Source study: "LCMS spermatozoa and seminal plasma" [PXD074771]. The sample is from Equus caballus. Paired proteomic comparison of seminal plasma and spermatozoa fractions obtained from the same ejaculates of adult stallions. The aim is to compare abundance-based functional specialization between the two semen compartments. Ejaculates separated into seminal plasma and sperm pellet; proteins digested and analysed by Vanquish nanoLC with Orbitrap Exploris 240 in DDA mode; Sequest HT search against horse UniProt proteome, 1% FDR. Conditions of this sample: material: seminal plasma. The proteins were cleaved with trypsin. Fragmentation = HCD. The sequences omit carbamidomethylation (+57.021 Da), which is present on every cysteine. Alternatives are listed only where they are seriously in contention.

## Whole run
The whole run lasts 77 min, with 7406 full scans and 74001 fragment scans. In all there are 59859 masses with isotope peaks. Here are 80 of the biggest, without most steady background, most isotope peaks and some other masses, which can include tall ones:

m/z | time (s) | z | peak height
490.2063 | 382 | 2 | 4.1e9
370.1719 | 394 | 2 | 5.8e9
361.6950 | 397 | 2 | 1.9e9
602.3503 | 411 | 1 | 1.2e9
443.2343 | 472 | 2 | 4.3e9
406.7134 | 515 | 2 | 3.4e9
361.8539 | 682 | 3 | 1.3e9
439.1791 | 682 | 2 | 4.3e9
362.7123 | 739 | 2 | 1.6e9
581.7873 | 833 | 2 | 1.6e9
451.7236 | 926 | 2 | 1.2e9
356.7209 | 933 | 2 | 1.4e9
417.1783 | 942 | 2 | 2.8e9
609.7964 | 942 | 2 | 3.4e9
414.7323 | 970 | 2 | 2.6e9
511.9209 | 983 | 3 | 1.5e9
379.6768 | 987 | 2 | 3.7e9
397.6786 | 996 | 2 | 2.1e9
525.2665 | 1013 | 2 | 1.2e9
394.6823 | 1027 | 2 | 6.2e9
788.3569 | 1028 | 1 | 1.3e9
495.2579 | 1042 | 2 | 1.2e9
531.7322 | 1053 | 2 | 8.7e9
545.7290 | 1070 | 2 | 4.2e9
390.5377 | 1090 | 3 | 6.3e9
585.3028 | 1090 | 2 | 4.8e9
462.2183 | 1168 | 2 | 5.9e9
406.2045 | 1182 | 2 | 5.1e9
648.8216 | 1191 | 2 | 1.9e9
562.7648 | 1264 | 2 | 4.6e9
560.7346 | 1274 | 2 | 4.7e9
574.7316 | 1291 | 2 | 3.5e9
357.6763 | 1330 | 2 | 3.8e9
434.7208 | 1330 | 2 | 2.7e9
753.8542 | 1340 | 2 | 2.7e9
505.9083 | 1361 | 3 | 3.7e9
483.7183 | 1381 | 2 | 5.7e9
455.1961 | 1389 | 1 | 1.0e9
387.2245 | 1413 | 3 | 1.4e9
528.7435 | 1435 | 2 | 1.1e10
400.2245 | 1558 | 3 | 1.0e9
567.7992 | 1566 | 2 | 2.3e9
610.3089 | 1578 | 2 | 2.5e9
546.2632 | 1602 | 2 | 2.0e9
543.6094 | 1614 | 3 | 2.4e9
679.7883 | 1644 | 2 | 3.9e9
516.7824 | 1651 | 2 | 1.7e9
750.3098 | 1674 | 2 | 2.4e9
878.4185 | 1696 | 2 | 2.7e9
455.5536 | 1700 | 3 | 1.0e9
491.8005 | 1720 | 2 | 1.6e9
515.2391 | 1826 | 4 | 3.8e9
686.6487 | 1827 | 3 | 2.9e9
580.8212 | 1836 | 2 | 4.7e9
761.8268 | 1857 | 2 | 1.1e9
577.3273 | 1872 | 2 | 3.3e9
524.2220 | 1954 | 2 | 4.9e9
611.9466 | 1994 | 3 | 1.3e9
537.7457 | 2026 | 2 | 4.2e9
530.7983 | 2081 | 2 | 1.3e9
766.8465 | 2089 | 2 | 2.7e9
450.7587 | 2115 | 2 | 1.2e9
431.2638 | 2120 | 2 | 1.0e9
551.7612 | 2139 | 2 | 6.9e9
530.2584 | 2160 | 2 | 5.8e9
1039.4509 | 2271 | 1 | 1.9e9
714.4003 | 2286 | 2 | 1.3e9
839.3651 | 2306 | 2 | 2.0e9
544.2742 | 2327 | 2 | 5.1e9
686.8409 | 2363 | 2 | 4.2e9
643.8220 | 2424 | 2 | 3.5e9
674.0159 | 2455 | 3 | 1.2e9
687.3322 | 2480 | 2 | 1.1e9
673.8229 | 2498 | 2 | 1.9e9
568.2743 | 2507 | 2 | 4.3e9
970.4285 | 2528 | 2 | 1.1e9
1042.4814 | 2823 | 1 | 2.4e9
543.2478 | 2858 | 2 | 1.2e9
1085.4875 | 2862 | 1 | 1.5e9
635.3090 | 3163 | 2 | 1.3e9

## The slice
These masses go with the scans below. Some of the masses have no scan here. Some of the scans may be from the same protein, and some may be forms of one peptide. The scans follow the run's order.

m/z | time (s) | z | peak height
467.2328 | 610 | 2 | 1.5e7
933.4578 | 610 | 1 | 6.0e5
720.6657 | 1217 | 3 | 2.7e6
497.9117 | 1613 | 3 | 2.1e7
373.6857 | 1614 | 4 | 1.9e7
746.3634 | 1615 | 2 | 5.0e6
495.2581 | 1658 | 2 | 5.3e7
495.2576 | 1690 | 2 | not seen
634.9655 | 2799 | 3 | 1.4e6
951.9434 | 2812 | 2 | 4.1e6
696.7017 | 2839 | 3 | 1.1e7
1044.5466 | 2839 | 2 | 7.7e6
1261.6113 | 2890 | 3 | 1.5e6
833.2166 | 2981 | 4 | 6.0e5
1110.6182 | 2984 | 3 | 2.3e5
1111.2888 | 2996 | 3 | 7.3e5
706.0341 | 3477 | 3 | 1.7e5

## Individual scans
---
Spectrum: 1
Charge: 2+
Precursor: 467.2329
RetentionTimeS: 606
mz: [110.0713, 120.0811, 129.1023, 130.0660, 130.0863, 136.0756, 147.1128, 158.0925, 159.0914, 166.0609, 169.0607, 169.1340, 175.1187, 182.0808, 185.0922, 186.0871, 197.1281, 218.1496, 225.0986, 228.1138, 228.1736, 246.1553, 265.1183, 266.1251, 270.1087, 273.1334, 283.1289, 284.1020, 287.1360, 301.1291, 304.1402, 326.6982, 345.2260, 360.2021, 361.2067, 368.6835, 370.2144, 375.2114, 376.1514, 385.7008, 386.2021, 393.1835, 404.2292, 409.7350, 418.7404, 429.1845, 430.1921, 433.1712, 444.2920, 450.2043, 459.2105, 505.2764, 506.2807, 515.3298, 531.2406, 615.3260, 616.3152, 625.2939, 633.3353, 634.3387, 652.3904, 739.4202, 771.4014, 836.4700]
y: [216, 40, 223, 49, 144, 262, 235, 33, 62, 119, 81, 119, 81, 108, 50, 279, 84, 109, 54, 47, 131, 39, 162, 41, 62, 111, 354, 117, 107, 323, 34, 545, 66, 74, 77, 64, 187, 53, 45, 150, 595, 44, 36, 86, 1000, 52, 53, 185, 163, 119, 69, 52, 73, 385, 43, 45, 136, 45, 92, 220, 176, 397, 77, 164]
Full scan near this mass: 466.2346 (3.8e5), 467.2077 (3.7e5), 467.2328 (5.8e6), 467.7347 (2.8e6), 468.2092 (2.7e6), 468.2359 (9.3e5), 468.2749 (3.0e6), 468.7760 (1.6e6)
Proposed peptide: YHQTWAK 99%
Protein: Glucosylceramidase (GBA1, F6WDY8)
Assigned peaks:
ion	m/z
b2	301.1291
Y immonium	136.0756
y1	147.1128
y1-H2O	129.1023
H immonium	110.0713
y6 2+	385.7008
y1-NH3	130.0863
a2	273.1334
y2	218.1496
y5	633.3353
W immonium	159.0914
y4	505.2764
b3	429.1845
y5-H2O	615.3260
y3	404.2292

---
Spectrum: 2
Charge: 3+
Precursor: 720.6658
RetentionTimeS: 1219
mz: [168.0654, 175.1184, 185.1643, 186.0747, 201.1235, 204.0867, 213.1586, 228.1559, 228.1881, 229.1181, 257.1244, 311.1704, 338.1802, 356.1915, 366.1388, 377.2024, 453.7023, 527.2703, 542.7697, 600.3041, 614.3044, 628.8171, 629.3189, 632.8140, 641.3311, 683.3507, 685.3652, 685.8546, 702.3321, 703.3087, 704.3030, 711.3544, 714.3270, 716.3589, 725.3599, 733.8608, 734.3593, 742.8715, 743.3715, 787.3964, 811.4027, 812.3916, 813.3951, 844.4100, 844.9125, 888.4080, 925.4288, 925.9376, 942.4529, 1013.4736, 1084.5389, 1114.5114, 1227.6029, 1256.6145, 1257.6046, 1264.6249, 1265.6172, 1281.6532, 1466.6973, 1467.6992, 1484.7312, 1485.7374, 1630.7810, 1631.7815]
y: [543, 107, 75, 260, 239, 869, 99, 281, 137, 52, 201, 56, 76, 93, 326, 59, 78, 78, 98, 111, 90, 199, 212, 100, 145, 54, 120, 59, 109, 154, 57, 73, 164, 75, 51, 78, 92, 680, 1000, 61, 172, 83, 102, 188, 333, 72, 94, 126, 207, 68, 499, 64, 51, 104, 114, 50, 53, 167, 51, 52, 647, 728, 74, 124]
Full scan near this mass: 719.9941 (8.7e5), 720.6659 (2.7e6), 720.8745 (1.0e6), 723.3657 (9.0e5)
Proposed peptide: DLGPTLAN[Glycan:HexNAc2Hex2Fuc1]STHR via the M+2 peak 90%
Protein: Glucosylceramidase (GBA1, F6WDY8)
Assigned peaks:
ion	m/z
Y1 2+ isotope	743.3715
oxonium HexNAc	204.0867
Y1 isotope	1485.7374
Y1 2+	742.8715
Y1	1484.7312
oxonium HexNAc-2H2O	168.0654
Y2 2+ isotope	844.9125
oxonium HexHexNAc	366.1388
oxonium HexNAc-H2O	186.0747
a2	201.1235
Y2 2+	844.4100
Y0	1281.6532
Y0 2+	641.3311
Y3 2+ isotope	925.9376
Y1+Fuc isotope	1631.7815
y1	175.1184
Y3 2+	925.4288
y5	614.3044
y10 2+	527.2703
Y1+Fuc	1630.7810
b2	229.1181

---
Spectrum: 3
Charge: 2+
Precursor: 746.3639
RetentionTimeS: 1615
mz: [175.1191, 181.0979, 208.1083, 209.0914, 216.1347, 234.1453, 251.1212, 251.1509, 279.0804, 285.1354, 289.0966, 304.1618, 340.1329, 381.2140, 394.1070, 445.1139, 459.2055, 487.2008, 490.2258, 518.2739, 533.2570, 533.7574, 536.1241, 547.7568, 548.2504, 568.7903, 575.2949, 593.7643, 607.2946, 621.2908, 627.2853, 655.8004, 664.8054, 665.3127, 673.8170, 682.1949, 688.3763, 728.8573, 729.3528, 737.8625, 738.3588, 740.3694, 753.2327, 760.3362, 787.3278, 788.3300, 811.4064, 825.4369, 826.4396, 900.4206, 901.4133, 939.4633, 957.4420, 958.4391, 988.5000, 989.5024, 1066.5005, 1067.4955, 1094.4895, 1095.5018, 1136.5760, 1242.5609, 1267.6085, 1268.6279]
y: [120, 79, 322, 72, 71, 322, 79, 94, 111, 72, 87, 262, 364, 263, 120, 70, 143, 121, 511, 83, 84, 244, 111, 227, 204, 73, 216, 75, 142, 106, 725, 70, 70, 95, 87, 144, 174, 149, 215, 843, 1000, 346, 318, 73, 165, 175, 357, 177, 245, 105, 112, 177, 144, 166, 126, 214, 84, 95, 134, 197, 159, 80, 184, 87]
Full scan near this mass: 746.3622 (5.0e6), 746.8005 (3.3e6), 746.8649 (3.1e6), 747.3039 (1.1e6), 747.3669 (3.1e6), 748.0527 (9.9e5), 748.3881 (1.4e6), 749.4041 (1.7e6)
Proposed peptide: QPMFYHLGHFSK 99%
Protein: Glucosylceramidase (GBA1, F6WDY8)
Assigned peaks:
ion	m/z
b3-NH3	340.1329
b2-H2O	208.1083
y2	234.1453
y3	381.2140
y5	575.2949
y7	825.4369
y6	688.3763
b6-NH3	787.3278
b9-NH3	1094.4895
y8	988.5000
b4-NH3	487.2008
b11-NH3 2+ isotope	665.3127
y11-NH3 2+	673.8170
y4	518.2739
b2-NH3	209.0914
y2-H2O	216.1347
b11-NH3 2+	664.8054

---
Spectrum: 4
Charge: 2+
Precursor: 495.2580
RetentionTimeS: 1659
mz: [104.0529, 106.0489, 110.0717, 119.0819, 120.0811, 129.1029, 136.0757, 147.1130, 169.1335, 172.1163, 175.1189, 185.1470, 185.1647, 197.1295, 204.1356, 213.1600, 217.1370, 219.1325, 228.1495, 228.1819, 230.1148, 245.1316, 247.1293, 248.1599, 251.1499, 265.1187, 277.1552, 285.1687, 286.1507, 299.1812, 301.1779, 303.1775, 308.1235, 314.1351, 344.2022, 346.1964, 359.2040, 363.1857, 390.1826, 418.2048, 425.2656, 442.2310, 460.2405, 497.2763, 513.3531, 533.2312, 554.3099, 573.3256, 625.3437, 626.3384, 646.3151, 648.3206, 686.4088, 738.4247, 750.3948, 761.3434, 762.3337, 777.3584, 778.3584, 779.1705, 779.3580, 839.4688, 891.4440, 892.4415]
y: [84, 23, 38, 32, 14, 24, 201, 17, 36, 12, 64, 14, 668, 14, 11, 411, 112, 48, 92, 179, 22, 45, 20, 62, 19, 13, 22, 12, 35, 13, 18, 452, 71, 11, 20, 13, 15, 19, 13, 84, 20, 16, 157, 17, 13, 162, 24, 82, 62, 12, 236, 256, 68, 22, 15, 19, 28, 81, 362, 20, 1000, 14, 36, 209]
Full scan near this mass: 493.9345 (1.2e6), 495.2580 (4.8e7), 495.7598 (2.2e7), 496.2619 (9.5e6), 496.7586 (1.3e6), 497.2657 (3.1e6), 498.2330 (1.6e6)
Proposed peptide: VLMLDDQR 99%
Protein: Glucosylceramidase (GBA1, F6WDY8)
Assigned peaks:
ion	m/z
a2	185.1647
y2	303.1775
b2	213.1600
y5	646.3151
y4	533.2312
y3	418.2048
M immonium	104.0529
y6	777.3584
y1	175.1189
y2-NH3	286.1507
b3	344.2022
y2-H2O	285.1687

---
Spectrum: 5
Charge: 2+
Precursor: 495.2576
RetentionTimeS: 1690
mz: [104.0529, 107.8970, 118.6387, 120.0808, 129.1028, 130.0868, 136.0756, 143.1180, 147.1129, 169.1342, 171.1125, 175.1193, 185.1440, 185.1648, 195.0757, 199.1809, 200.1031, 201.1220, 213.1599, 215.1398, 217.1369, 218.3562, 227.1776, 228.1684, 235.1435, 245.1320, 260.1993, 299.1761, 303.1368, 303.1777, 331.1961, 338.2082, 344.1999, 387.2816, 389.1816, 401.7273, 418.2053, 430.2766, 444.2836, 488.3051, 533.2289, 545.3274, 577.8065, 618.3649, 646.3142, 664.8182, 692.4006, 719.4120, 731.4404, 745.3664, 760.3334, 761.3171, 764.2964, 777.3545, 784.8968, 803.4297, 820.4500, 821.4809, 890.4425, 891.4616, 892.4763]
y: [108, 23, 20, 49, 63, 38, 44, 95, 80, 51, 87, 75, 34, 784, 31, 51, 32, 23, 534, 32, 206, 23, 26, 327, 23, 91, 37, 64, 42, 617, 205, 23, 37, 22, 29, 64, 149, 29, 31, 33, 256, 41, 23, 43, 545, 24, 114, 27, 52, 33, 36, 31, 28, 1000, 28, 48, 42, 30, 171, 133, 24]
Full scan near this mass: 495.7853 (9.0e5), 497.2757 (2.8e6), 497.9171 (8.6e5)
Same precursor as scan 4. The peaks in common include that scan's b2, b3, y1, y2, y3, y4, y5 and y6.
Proposed peptide: VLMLDDQR 99%
Protein: Glucosylceramidase (GBA1, F6WDY8)
Assigned peaks:
ion	m/z
y6	777.3545
a2	185.1648
y2	303.1777
y5	646.3142
b2	213.1599
y4	533.2289
int(LM-CO)	217.1369
y7	890.4425
y3	418.2053
M immonium	104.0529
int(LM)	245.1320
y1	175.1193
b3	344.1999
y6-NH3	760.3334
y6 2+	389.1816

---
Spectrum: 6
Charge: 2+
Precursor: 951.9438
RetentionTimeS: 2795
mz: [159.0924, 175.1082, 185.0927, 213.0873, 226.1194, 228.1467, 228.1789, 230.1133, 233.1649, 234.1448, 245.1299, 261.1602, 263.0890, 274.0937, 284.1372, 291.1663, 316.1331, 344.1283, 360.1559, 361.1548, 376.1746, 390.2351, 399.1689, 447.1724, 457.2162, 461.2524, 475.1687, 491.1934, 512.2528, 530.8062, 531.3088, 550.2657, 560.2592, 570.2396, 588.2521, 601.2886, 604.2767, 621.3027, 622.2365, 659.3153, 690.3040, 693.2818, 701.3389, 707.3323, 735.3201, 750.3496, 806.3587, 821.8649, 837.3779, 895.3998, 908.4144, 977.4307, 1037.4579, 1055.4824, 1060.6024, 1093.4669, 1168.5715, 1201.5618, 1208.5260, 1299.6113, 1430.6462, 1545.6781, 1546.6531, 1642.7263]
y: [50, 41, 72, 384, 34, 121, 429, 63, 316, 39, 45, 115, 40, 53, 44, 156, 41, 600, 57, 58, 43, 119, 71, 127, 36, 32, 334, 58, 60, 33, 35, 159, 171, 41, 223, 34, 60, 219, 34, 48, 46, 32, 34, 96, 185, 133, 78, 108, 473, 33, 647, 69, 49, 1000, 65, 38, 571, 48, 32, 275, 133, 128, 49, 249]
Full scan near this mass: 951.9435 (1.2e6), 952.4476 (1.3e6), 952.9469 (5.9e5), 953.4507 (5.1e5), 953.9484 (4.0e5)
Proposed peptide: LFPDMMLFASEACVGSK 99%
Protein: Glucosylceramidase (GBA1, F6WDY8)
Assigned peaks:
ion	m/z
y10	1055.4824
y9	908.4144
int(PDM)	344.1283
y11	1168.5715
y8	837.3779
int(PD)	213.0873
int(PDMM)	475.1687
a2	233.1649
y12	1299.6113
y15	1642.7263
int(PDMML)	588.2521
y6	621.3027
b6	735.3201
y5	550.2657
y3	291.1663
y13	1430.6462
y7	750.3496
y14	1545.6781
y4	390.2351
b2	261.1602
y15 2+	821.8649
int(PD-CO)	185.0927
b5	604.2767
int(FPDM)	491.1934
int(FPD)	360.1559
int(FP)	245.1299
int(MML)	376.1746
int(MM)	263.0890
y2	234.1448
y16 2+	895.3998

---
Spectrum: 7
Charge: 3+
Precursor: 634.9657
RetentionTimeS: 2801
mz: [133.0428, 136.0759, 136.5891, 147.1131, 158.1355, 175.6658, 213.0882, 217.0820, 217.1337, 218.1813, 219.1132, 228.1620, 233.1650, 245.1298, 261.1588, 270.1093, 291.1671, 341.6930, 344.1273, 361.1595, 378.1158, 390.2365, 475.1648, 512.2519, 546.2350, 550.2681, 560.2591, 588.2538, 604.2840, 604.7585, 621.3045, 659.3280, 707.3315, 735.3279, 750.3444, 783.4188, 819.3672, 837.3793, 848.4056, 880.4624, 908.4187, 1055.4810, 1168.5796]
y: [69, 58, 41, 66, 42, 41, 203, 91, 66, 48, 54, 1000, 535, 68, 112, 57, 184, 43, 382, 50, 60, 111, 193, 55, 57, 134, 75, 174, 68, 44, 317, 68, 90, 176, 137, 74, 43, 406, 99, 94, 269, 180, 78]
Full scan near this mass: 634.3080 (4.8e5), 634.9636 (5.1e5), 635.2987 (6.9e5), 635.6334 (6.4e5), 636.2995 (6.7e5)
The same neutral mass as scan 6, in a different charge state and at about the same time. The peaks in common include scan 6's y4, y5, y6, y7, y8, y9, y10 and y11.
Proposed peptide: LFPDMMLFASEACVGSK 99%
Protein: Glucosylceramidase (GBA1, F6WDY8)
Assigned peaks:
ion	m/z
a2	233.1650
y8	837.3793
int(PDM)	344.1273
y6	621.3045
y9	908.4187
int(PD)	213.0882
y3	291.1671
y10	1055.4810
b6	735.3279
int(PDMML)	588.2538
y7	750.3444
y5	550.2681
b2	261.1588
y4	390.2365
b7	848.4056
int(SE)	217.0820
a6	707.3315
y11	1168.5796
C(cam) immonium	133.0428
b5	604.2840
int(FP)	245.1298
int(FP-CO)	217.1337
y1	147.1131
int(DMM)	378.1158
int(FA)	219.1132
y8-H2O	819.3672

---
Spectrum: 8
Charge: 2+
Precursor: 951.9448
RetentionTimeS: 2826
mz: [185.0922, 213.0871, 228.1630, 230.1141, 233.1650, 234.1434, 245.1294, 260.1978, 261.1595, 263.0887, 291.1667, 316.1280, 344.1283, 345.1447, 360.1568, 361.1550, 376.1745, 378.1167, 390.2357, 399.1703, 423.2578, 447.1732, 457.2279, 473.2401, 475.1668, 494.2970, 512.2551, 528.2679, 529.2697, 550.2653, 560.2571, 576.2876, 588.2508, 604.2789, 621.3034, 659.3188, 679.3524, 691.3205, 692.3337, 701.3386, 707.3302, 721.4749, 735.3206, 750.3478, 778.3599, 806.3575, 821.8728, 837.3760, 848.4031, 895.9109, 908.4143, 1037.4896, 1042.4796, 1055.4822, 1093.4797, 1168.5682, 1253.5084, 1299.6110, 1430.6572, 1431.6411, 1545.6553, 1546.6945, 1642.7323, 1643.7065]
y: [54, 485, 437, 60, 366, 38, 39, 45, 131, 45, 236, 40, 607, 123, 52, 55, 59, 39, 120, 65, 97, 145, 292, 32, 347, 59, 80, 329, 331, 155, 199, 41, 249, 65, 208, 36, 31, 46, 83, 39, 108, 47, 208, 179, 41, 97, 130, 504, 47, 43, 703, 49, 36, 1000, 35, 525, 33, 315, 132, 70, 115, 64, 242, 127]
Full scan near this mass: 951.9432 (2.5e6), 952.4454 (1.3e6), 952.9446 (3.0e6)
The same neutral mass as scan 7, at another charge and at about the same time. The peaks in common include that scan's y4, y5, y6, y7, y8, y9, y10 and y11.
Proposed peptide: LFPDMMLFASEACVGSK 99%
Protein: Glucosylceramidase (GBA1, F6WDY8)
Assigned peaks:
ion	m/z
y10	1055.4822
y9	908.4143
int(PDM)	344.1283
y11	1168.5682
y8	837.3760
int(PD)	213.0871
a2	233.1650
int(PDMM)	475.1668
y12	1299.6110
int(PDMML)	588.2508
y15	1642.7323
y3	291.1667
y6	621.3034
b6	735.3206
y7	750.3478
y5	550.2653
y13	1430.6572
b2	261.1595
y15 2+	821.8728
y4	390.2357
a6	707.3302
b5	604.2789
int(MML)	376.1745
int(PD-CO)	185.0922
int(FPD)	360.1568
b7	848.4031
int(MM)	263.0887
a5	576.2876
int(FP)	245.1294
int(DMM)	378.1167
y2	234.1434
b4	473.2401

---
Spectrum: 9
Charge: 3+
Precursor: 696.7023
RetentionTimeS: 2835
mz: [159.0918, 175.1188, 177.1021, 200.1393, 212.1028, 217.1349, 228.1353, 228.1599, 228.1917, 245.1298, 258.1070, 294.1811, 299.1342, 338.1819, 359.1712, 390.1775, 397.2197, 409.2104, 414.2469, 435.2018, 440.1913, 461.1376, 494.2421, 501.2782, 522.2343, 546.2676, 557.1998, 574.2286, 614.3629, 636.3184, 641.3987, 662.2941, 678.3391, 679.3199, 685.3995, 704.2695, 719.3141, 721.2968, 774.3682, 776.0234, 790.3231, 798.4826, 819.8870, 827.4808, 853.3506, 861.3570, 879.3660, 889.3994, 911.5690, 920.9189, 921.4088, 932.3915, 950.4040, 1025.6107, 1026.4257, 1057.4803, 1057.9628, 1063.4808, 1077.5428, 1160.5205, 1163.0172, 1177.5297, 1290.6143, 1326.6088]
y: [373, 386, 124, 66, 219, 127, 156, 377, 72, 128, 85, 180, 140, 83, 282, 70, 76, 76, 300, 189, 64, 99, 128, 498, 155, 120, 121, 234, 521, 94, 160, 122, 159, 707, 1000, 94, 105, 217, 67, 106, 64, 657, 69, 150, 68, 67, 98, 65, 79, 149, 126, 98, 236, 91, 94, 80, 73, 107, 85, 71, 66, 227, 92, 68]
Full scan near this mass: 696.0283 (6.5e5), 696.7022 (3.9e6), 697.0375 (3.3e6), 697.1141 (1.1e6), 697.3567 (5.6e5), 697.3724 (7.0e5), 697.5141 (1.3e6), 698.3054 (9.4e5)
Proposed peptide: GFGGAMTDAAALNILALSPAAR 99%
Protein: Glucosylceramidase (GBA1, F6WDY8)
Assigned peaks:
ion	m/z
y7	685.3995
y8	798.4826
y6	614.3629
y5	501.2782
y1	175.1188
y4	414.2469
b11	950.4040
b13	1177.5297
int(LN)	228.1353
a2	177.1021
b12	1063.4808
b11-H2O	932.3915
b10	879.3660
b14	1290.6143
y10	1025.6107
int(DAA)	258.1070
y9	911.5690
y4-NH3	397.2197
b5	390.1775
b10-H2O	861.3570
int(LN-CO)	200.1393
b9-H2O	790.3231

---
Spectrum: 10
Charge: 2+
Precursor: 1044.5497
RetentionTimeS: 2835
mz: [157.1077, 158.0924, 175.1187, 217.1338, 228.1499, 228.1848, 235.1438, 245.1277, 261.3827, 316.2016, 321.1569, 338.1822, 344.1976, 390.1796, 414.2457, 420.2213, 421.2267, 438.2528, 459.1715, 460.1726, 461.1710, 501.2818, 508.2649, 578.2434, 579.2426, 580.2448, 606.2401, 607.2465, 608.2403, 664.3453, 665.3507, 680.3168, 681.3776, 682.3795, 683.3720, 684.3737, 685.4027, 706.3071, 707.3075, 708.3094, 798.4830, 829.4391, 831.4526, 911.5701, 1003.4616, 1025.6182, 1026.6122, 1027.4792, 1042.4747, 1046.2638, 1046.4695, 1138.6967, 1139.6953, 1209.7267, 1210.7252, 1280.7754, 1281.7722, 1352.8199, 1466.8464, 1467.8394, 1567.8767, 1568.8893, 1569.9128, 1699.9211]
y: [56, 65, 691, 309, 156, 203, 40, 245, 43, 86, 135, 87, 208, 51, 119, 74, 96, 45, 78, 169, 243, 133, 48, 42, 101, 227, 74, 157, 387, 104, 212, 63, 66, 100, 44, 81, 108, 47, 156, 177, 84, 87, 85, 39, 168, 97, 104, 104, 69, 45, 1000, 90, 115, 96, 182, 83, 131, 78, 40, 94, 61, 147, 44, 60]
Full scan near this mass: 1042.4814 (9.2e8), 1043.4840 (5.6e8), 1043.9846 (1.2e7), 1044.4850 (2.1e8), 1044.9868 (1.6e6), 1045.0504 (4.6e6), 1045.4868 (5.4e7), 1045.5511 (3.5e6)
The same neutral mass as scan 9, at another charge and at about the same time. Recurring here: that scan's b5, y1, y4, y5, y7, y8, y9 and y10.
Proposed peptide: GFGGAMTDAAALNILALSPAAR 99%
Protein: Glucosylceramidase (GBA1, F6WDY8)
Assigned peaks:
ion	m/z
y1	175.1187
y5	501.2818
y13 isotope	1281.7722
y4	414.2457
y11 isotope	1139.6953
y7	685.4027
y10	1025.6182
y12	1209.7267
y11	1138.6967
y8	798.4830
y13	1280.7754
y1-NH3	158.0924
y16	1567.8767
y1-H2O	157.1077
b5	390.1796
y15	1466.8464
y9	911.5701

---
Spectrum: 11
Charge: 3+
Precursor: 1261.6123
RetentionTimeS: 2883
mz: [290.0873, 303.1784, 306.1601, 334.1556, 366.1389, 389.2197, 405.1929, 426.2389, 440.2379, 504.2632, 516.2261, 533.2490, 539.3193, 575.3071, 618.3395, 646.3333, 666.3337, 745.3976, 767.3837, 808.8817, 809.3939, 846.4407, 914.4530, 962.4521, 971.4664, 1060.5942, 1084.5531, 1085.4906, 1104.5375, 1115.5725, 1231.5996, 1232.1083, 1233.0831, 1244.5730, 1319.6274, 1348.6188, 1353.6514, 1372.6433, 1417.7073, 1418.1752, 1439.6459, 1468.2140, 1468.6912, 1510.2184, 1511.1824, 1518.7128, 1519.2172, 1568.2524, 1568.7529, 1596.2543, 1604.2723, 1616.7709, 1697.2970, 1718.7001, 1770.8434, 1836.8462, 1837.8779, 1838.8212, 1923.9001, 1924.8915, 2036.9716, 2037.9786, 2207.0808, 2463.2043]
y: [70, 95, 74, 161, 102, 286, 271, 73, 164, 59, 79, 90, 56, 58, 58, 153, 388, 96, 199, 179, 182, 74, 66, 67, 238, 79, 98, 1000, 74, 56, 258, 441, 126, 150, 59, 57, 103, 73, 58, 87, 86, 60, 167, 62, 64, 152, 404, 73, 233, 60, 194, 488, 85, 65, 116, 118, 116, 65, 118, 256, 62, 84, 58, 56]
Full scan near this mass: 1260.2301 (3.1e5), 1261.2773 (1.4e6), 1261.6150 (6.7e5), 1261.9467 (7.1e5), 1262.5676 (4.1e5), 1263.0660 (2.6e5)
Proposed peptide: LQFWAVTTEN[Deamidated]EPSAGLISGYPFQCLGFTPEHQR via the M+1 peak 65%; else LQFWAVTTENEPSAGLISGYPFQCLGFTPEHQR via the M+2 peak 25%
Protein: Glucosylceramidase (GBA1, F6WDY8)
Assigned peaks (best match):
ion	m/z
y13	1616.7709
y22 2+ isotope	1232.1083
y27 2+	1519.2172
y5	666.3337
b3	389.2197
int(FWA)	405.1929
y22 2+	1231.5996
y16 isotope	1924.8915
y8	971.4664
y28 2+	1568.7529
y6	767.3837
y29 2+	1604.2723
y13 2+	808.8817
y26 2+	1468.6912
y3	440.2379
int(FW)	334.1556
b5	646.3333
y10	1244.5730
y15	1836.8462
y16	1923.9001
y31 2+	1770.8434
y24 2+	1353.6514
y9	1084.5531
b6	745.3976
y2	303.1784
int(QFWA)	533.2490
y25 2+	1418.1752
y30 2+	1697.2970
y17 isotope	2037.9786
int(FW-CO)	306.1601
b7	846.4407
y11	1372.6433
int(PSAGL)	426.2389
y16 2+	962.4521
y7	914.4530
y27-H2O 2+	1510.2184
y17	2036.9716
int(FWAV)	504.2632
b4	575.3071
y19	2207.0808
a5	618.3395
int(PSAGLI)	539.3193

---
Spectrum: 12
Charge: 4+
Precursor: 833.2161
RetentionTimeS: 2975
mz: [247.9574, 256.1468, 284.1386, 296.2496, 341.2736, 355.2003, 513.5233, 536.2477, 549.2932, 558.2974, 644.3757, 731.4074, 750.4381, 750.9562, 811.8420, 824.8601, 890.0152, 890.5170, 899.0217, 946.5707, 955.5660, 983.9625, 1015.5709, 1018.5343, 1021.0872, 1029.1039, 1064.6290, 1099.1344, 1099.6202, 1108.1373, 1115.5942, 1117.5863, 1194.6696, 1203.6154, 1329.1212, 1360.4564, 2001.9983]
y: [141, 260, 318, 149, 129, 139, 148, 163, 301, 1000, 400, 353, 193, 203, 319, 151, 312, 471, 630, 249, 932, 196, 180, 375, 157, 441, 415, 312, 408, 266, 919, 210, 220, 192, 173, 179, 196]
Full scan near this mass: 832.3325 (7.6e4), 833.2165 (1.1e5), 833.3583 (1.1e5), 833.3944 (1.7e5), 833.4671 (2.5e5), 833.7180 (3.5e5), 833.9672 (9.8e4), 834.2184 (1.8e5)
Proposed peptide: IPLIHQALELSQRPISLFASPWTSPTWLK 90%
Protein: Glucosylceramidase (GBA1, F6WDY8)
Assigned peaks:
ion	m/z
y9 2+	558.2974
b17 2+	955.5660
y9	1115.5942
b16 2+	899.0217
b16-NH3 2+	890.5170
b18 2+	1029.1039
b20-NH3 2+	1099.6202
y5	644.3757
y8	1018.5343
y6	731.4074
int(PW)	284.1386
b20-H2O 2+	1099.1344
b16-H2O 2+	890.0152
y9-H2O 2+	549.2932
b20 2+	1108.1373
int(PW-CO)	256.1468
b13 2+	750.4381

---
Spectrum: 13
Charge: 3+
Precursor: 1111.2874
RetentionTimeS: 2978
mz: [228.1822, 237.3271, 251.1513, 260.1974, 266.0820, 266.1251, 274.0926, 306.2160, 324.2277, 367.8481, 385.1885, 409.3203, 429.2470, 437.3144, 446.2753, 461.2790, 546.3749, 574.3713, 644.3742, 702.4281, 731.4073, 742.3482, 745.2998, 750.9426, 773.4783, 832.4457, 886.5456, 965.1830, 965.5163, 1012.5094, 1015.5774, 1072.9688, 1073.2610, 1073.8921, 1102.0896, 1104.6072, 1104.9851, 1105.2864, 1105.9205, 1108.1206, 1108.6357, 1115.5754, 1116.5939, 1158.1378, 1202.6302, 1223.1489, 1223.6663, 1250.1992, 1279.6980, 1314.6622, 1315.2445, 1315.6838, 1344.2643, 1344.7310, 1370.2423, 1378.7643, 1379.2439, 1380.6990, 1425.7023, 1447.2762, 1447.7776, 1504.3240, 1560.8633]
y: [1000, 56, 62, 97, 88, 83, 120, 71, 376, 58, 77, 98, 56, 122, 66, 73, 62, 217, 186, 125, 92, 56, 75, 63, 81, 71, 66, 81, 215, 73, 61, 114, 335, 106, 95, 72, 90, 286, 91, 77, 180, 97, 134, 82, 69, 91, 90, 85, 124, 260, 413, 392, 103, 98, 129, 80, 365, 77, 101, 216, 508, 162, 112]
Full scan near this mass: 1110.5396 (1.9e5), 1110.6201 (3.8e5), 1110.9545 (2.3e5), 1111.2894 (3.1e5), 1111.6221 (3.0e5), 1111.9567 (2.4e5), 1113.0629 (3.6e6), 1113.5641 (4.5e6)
Proposed peptide: IPLIHQALELSQ[Deamidated]RPISLFASPWTSPTWLK via the M+1 peak 60%; else IPLIHQALELSQRPISLFASPWTSPTWLK via the M+2 peak 30%
Protein: Glucosylceramidase (GBA1, F6WDY8)
Assigned peaks (best match):
ion	m/z
y25 2+	1447.7776
b3	324.2277
y24 2+	1379.2439
y28 3+	1073.2610
parent-NH3 3+	1105.2864
b5	574.3713
y5	644.3742
b20 2+	1108.6357
y26 2+	1504.3240
y24-H2O 2+	1370.2423
b6	702.4281
y22 2+	1279.6980
b4	437.3144
y27 2+	1560.8633
b12	1344.7310
a4	409.3203
y2	260.1974
y9	1115.5754
y19 2+	1102.0896
y6	731.4073
y21 2+	1223.1489
b22 2+	1250.1992
int(HQ)	266.1251
b7	773.4783
int(PWT)	385.1885
int(ISLF)	461.2790
b3-H2O	306.2160
y7	832.4457
y10	1202.6302
y3	446.2753
b8	886.5456
b13 2+	750.9426
int(IH)	251.1513
a5	546.3749
b9	1015.5774
y3-NH3	429.2470

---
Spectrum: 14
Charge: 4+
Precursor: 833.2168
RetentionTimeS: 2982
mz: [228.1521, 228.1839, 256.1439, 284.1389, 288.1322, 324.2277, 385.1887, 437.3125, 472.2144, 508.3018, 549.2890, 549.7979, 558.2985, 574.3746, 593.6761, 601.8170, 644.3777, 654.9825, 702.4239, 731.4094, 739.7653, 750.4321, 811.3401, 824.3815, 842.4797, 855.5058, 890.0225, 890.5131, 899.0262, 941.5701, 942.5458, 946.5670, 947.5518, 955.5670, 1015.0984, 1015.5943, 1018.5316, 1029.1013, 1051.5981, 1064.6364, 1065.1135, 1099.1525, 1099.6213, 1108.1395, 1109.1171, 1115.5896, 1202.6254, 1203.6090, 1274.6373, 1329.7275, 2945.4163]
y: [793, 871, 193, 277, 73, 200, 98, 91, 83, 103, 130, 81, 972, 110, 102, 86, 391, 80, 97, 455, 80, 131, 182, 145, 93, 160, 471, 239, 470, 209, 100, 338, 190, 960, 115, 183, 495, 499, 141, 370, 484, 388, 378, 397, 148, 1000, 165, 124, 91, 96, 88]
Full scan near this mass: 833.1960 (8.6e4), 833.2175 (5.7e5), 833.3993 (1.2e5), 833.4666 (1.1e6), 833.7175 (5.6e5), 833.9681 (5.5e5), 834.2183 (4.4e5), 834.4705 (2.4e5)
The same precursor as scan 12 and at about the same time. The peaks in common include scan 12's b17 2+, b18 2+, b20 2+, y5, y6, y8, y9 and y9 2+.
Proposed peptide: IPLIHQALELSQRPISLFASPWTSPTWLK 99%
Protein: Glucosylceramidase (GBA1, F6WDY8)
Assigned peaks:
ion	m/z
y9	1115.5896
y9 2+	558.2985
b17 2+	955.5670
b18 2+	1029.1013
y8	1018.5316
b16-H2O 2+	890.0225
b16 2+	899.0262
y6	731.4094
b20 2+	1108.1395
y5	644.3777
b20-NH3 2+	1099.6213
b17-H2O 2+	946.5670
int(PW)	284.1389
b16-NH3 2+	890.5131
b3	324.2277
int(PW-CO)	256.1439
b9	1015.5943
y10	1202.6254
b15 2+	855.5058
b13 2+	750.4321
y9-H2O 2+	549.2890
b5	574.3746
b9 2+	508.3018
int(PWT)	385.1887
b6	702.4239
b4	437.3125
y10 2+	601.8170
int(WT)	288.1322

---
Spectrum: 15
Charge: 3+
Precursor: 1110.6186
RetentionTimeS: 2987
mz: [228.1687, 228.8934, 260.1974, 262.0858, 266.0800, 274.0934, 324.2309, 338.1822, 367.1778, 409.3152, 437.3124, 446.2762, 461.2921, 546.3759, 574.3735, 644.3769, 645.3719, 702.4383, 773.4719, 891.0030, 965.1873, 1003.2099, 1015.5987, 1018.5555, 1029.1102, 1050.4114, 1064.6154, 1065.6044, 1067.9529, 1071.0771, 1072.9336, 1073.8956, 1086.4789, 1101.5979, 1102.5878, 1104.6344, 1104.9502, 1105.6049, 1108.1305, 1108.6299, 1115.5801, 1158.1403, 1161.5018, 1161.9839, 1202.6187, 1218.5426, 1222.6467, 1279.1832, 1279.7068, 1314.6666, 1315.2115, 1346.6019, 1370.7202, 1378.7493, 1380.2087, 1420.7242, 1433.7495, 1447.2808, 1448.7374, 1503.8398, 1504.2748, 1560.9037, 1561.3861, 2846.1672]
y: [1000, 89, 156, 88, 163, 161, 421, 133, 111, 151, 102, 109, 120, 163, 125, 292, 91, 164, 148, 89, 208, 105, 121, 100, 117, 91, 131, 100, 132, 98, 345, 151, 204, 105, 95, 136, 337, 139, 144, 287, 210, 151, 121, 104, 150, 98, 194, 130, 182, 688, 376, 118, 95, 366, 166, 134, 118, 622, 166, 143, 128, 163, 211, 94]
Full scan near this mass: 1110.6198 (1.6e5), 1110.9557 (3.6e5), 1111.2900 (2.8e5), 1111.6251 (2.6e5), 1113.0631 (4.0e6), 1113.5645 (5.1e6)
The same neutral mass as scan 12, at another charge and at about the same time. Recurring here: scan 12's b18 2+, b20 2+, y5, y8 and y9.
Proposed peptide: IPLIHQALELSQRPISLFASPWTSPTWLK 99%
Protein: Glucosylceramidase (GBA1, F6WDY8)
Assigned peaks:
ion	m/z
y25 2+	1447.2808
b3	324.2309
y24 2+	1378.7493
y28 3+	1072.9336
parent-NH3 3+	1104.9502
y5	644.3769
b20 2+ isotope	1108.6299
y9	1115.5801
y21 2+	1222.6467
b6	702.4383
a5	546.3759
y2	260.1974
y20 2+	1158.1403
y10	1202.6187
b7	773.4719
b20 2+	1108.1305
y26 2+	1503.8398
parent-H2O 3+	1104.6344
y12	1420.7242
b19 2+	1064.6154
y22 2+	1279.1832
b5	574.3735
b9	1015.5987
int(PLIH)	461.2921
b18 2+	1029.1102
y3	446.2762
y19 2+	1101.5979
b4	437.3124
y8	1018.5555

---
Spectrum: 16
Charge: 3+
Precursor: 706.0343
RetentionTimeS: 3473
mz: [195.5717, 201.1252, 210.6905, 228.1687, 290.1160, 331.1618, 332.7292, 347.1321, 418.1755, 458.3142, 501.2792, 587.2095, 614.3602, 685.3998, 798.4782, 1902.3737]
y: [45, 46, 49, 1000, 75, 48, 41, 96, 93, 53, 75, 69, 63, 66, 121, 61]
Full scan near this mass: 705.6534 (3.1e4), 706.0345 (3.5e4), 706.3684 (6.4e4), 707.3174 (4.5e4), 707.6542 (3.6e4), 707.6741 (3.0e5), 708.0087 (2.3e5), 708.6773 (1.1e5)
Proposed peptide: [Formyl]-GFGGAMTDAAALNILALSPAAR 40%
Protein: Glucosylceramidase (GBA1, F6WDY8), if the peptide is right
Assigned peaks:
ion	m/z
y8	798.4782
b4	347.1321
b5	418.1755
b3	290.1160
y5	501.2792
y7	685.3998
y6	614.3602

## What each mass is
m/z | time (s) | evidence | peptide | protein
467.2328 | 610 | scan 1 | YHQTWAK | GBA1
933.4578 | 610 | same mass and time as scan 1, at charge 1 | YHQTWAK | GBA1
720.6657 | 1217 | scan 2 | DLGPTLAN[Glycan:HexNAc2Hex2Fuc1]STHR via the M+2 peak | GBA1
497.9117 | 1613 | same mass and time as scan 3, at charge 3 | QPMFYHLGHFSK | GBA1
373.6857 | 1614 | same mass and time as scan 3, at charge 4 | QPMFYHLGHFSK | GBA1
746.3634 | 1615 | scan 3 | QPMFYHLGHFSK | GBA1
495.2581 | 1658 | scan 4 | VLMLDDQR | GBA1
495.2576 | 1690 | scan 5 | VLMLDDQR | GBA1
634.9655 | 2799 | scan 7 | LFPDMMLFASEACVGSK | GBA1
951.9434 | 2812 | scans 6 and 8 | LFPDMMLFASEACVGSK | GBA1
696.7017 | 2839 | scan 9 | GFGGAMTDAAALNILALSPAAR | GBA1
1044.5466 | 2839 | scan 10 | GFGGAMTDAAALNILALSPAAR | GBA1
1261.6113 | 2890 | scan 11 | LQFWAVTTEN[Deamidated]EPSAGLISGYPFQCLGFTPEHQR via the M+1 peak (uncertain) | GBA1
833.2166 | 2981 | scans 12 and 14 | IPLIHQALELSQRPISLFASPWTSPTWLK | GBA1
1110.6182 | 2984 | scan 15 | IPLIHQALELSQRPISLFASPWTSPTWLK | GBA1
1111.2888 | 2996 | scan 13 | IPLIHQALELSQ[Deamidated]RPISLFASPWTSPTWLK via the M+1 peak (uncertain) | GBA1
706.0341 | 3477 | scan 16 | [Formyl]-GFGGAMTDAAALNILALSPAAR (only a guess) | GBA1, if the peptide is right

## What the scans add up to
- Scans 1, 2, 3, 4, 5, 6, 7, 8, 9, 10, 11, 12, 13, 14 and 15: 8 peptides of Glucosylceramidase (GBA1, F6WDY8). These scans cover residues 171-192, 249-277, 296-302, 316-348, 354-365, 369-376, 421-437 and 505-516 of its 588 residues. Scan 16 may belong here too.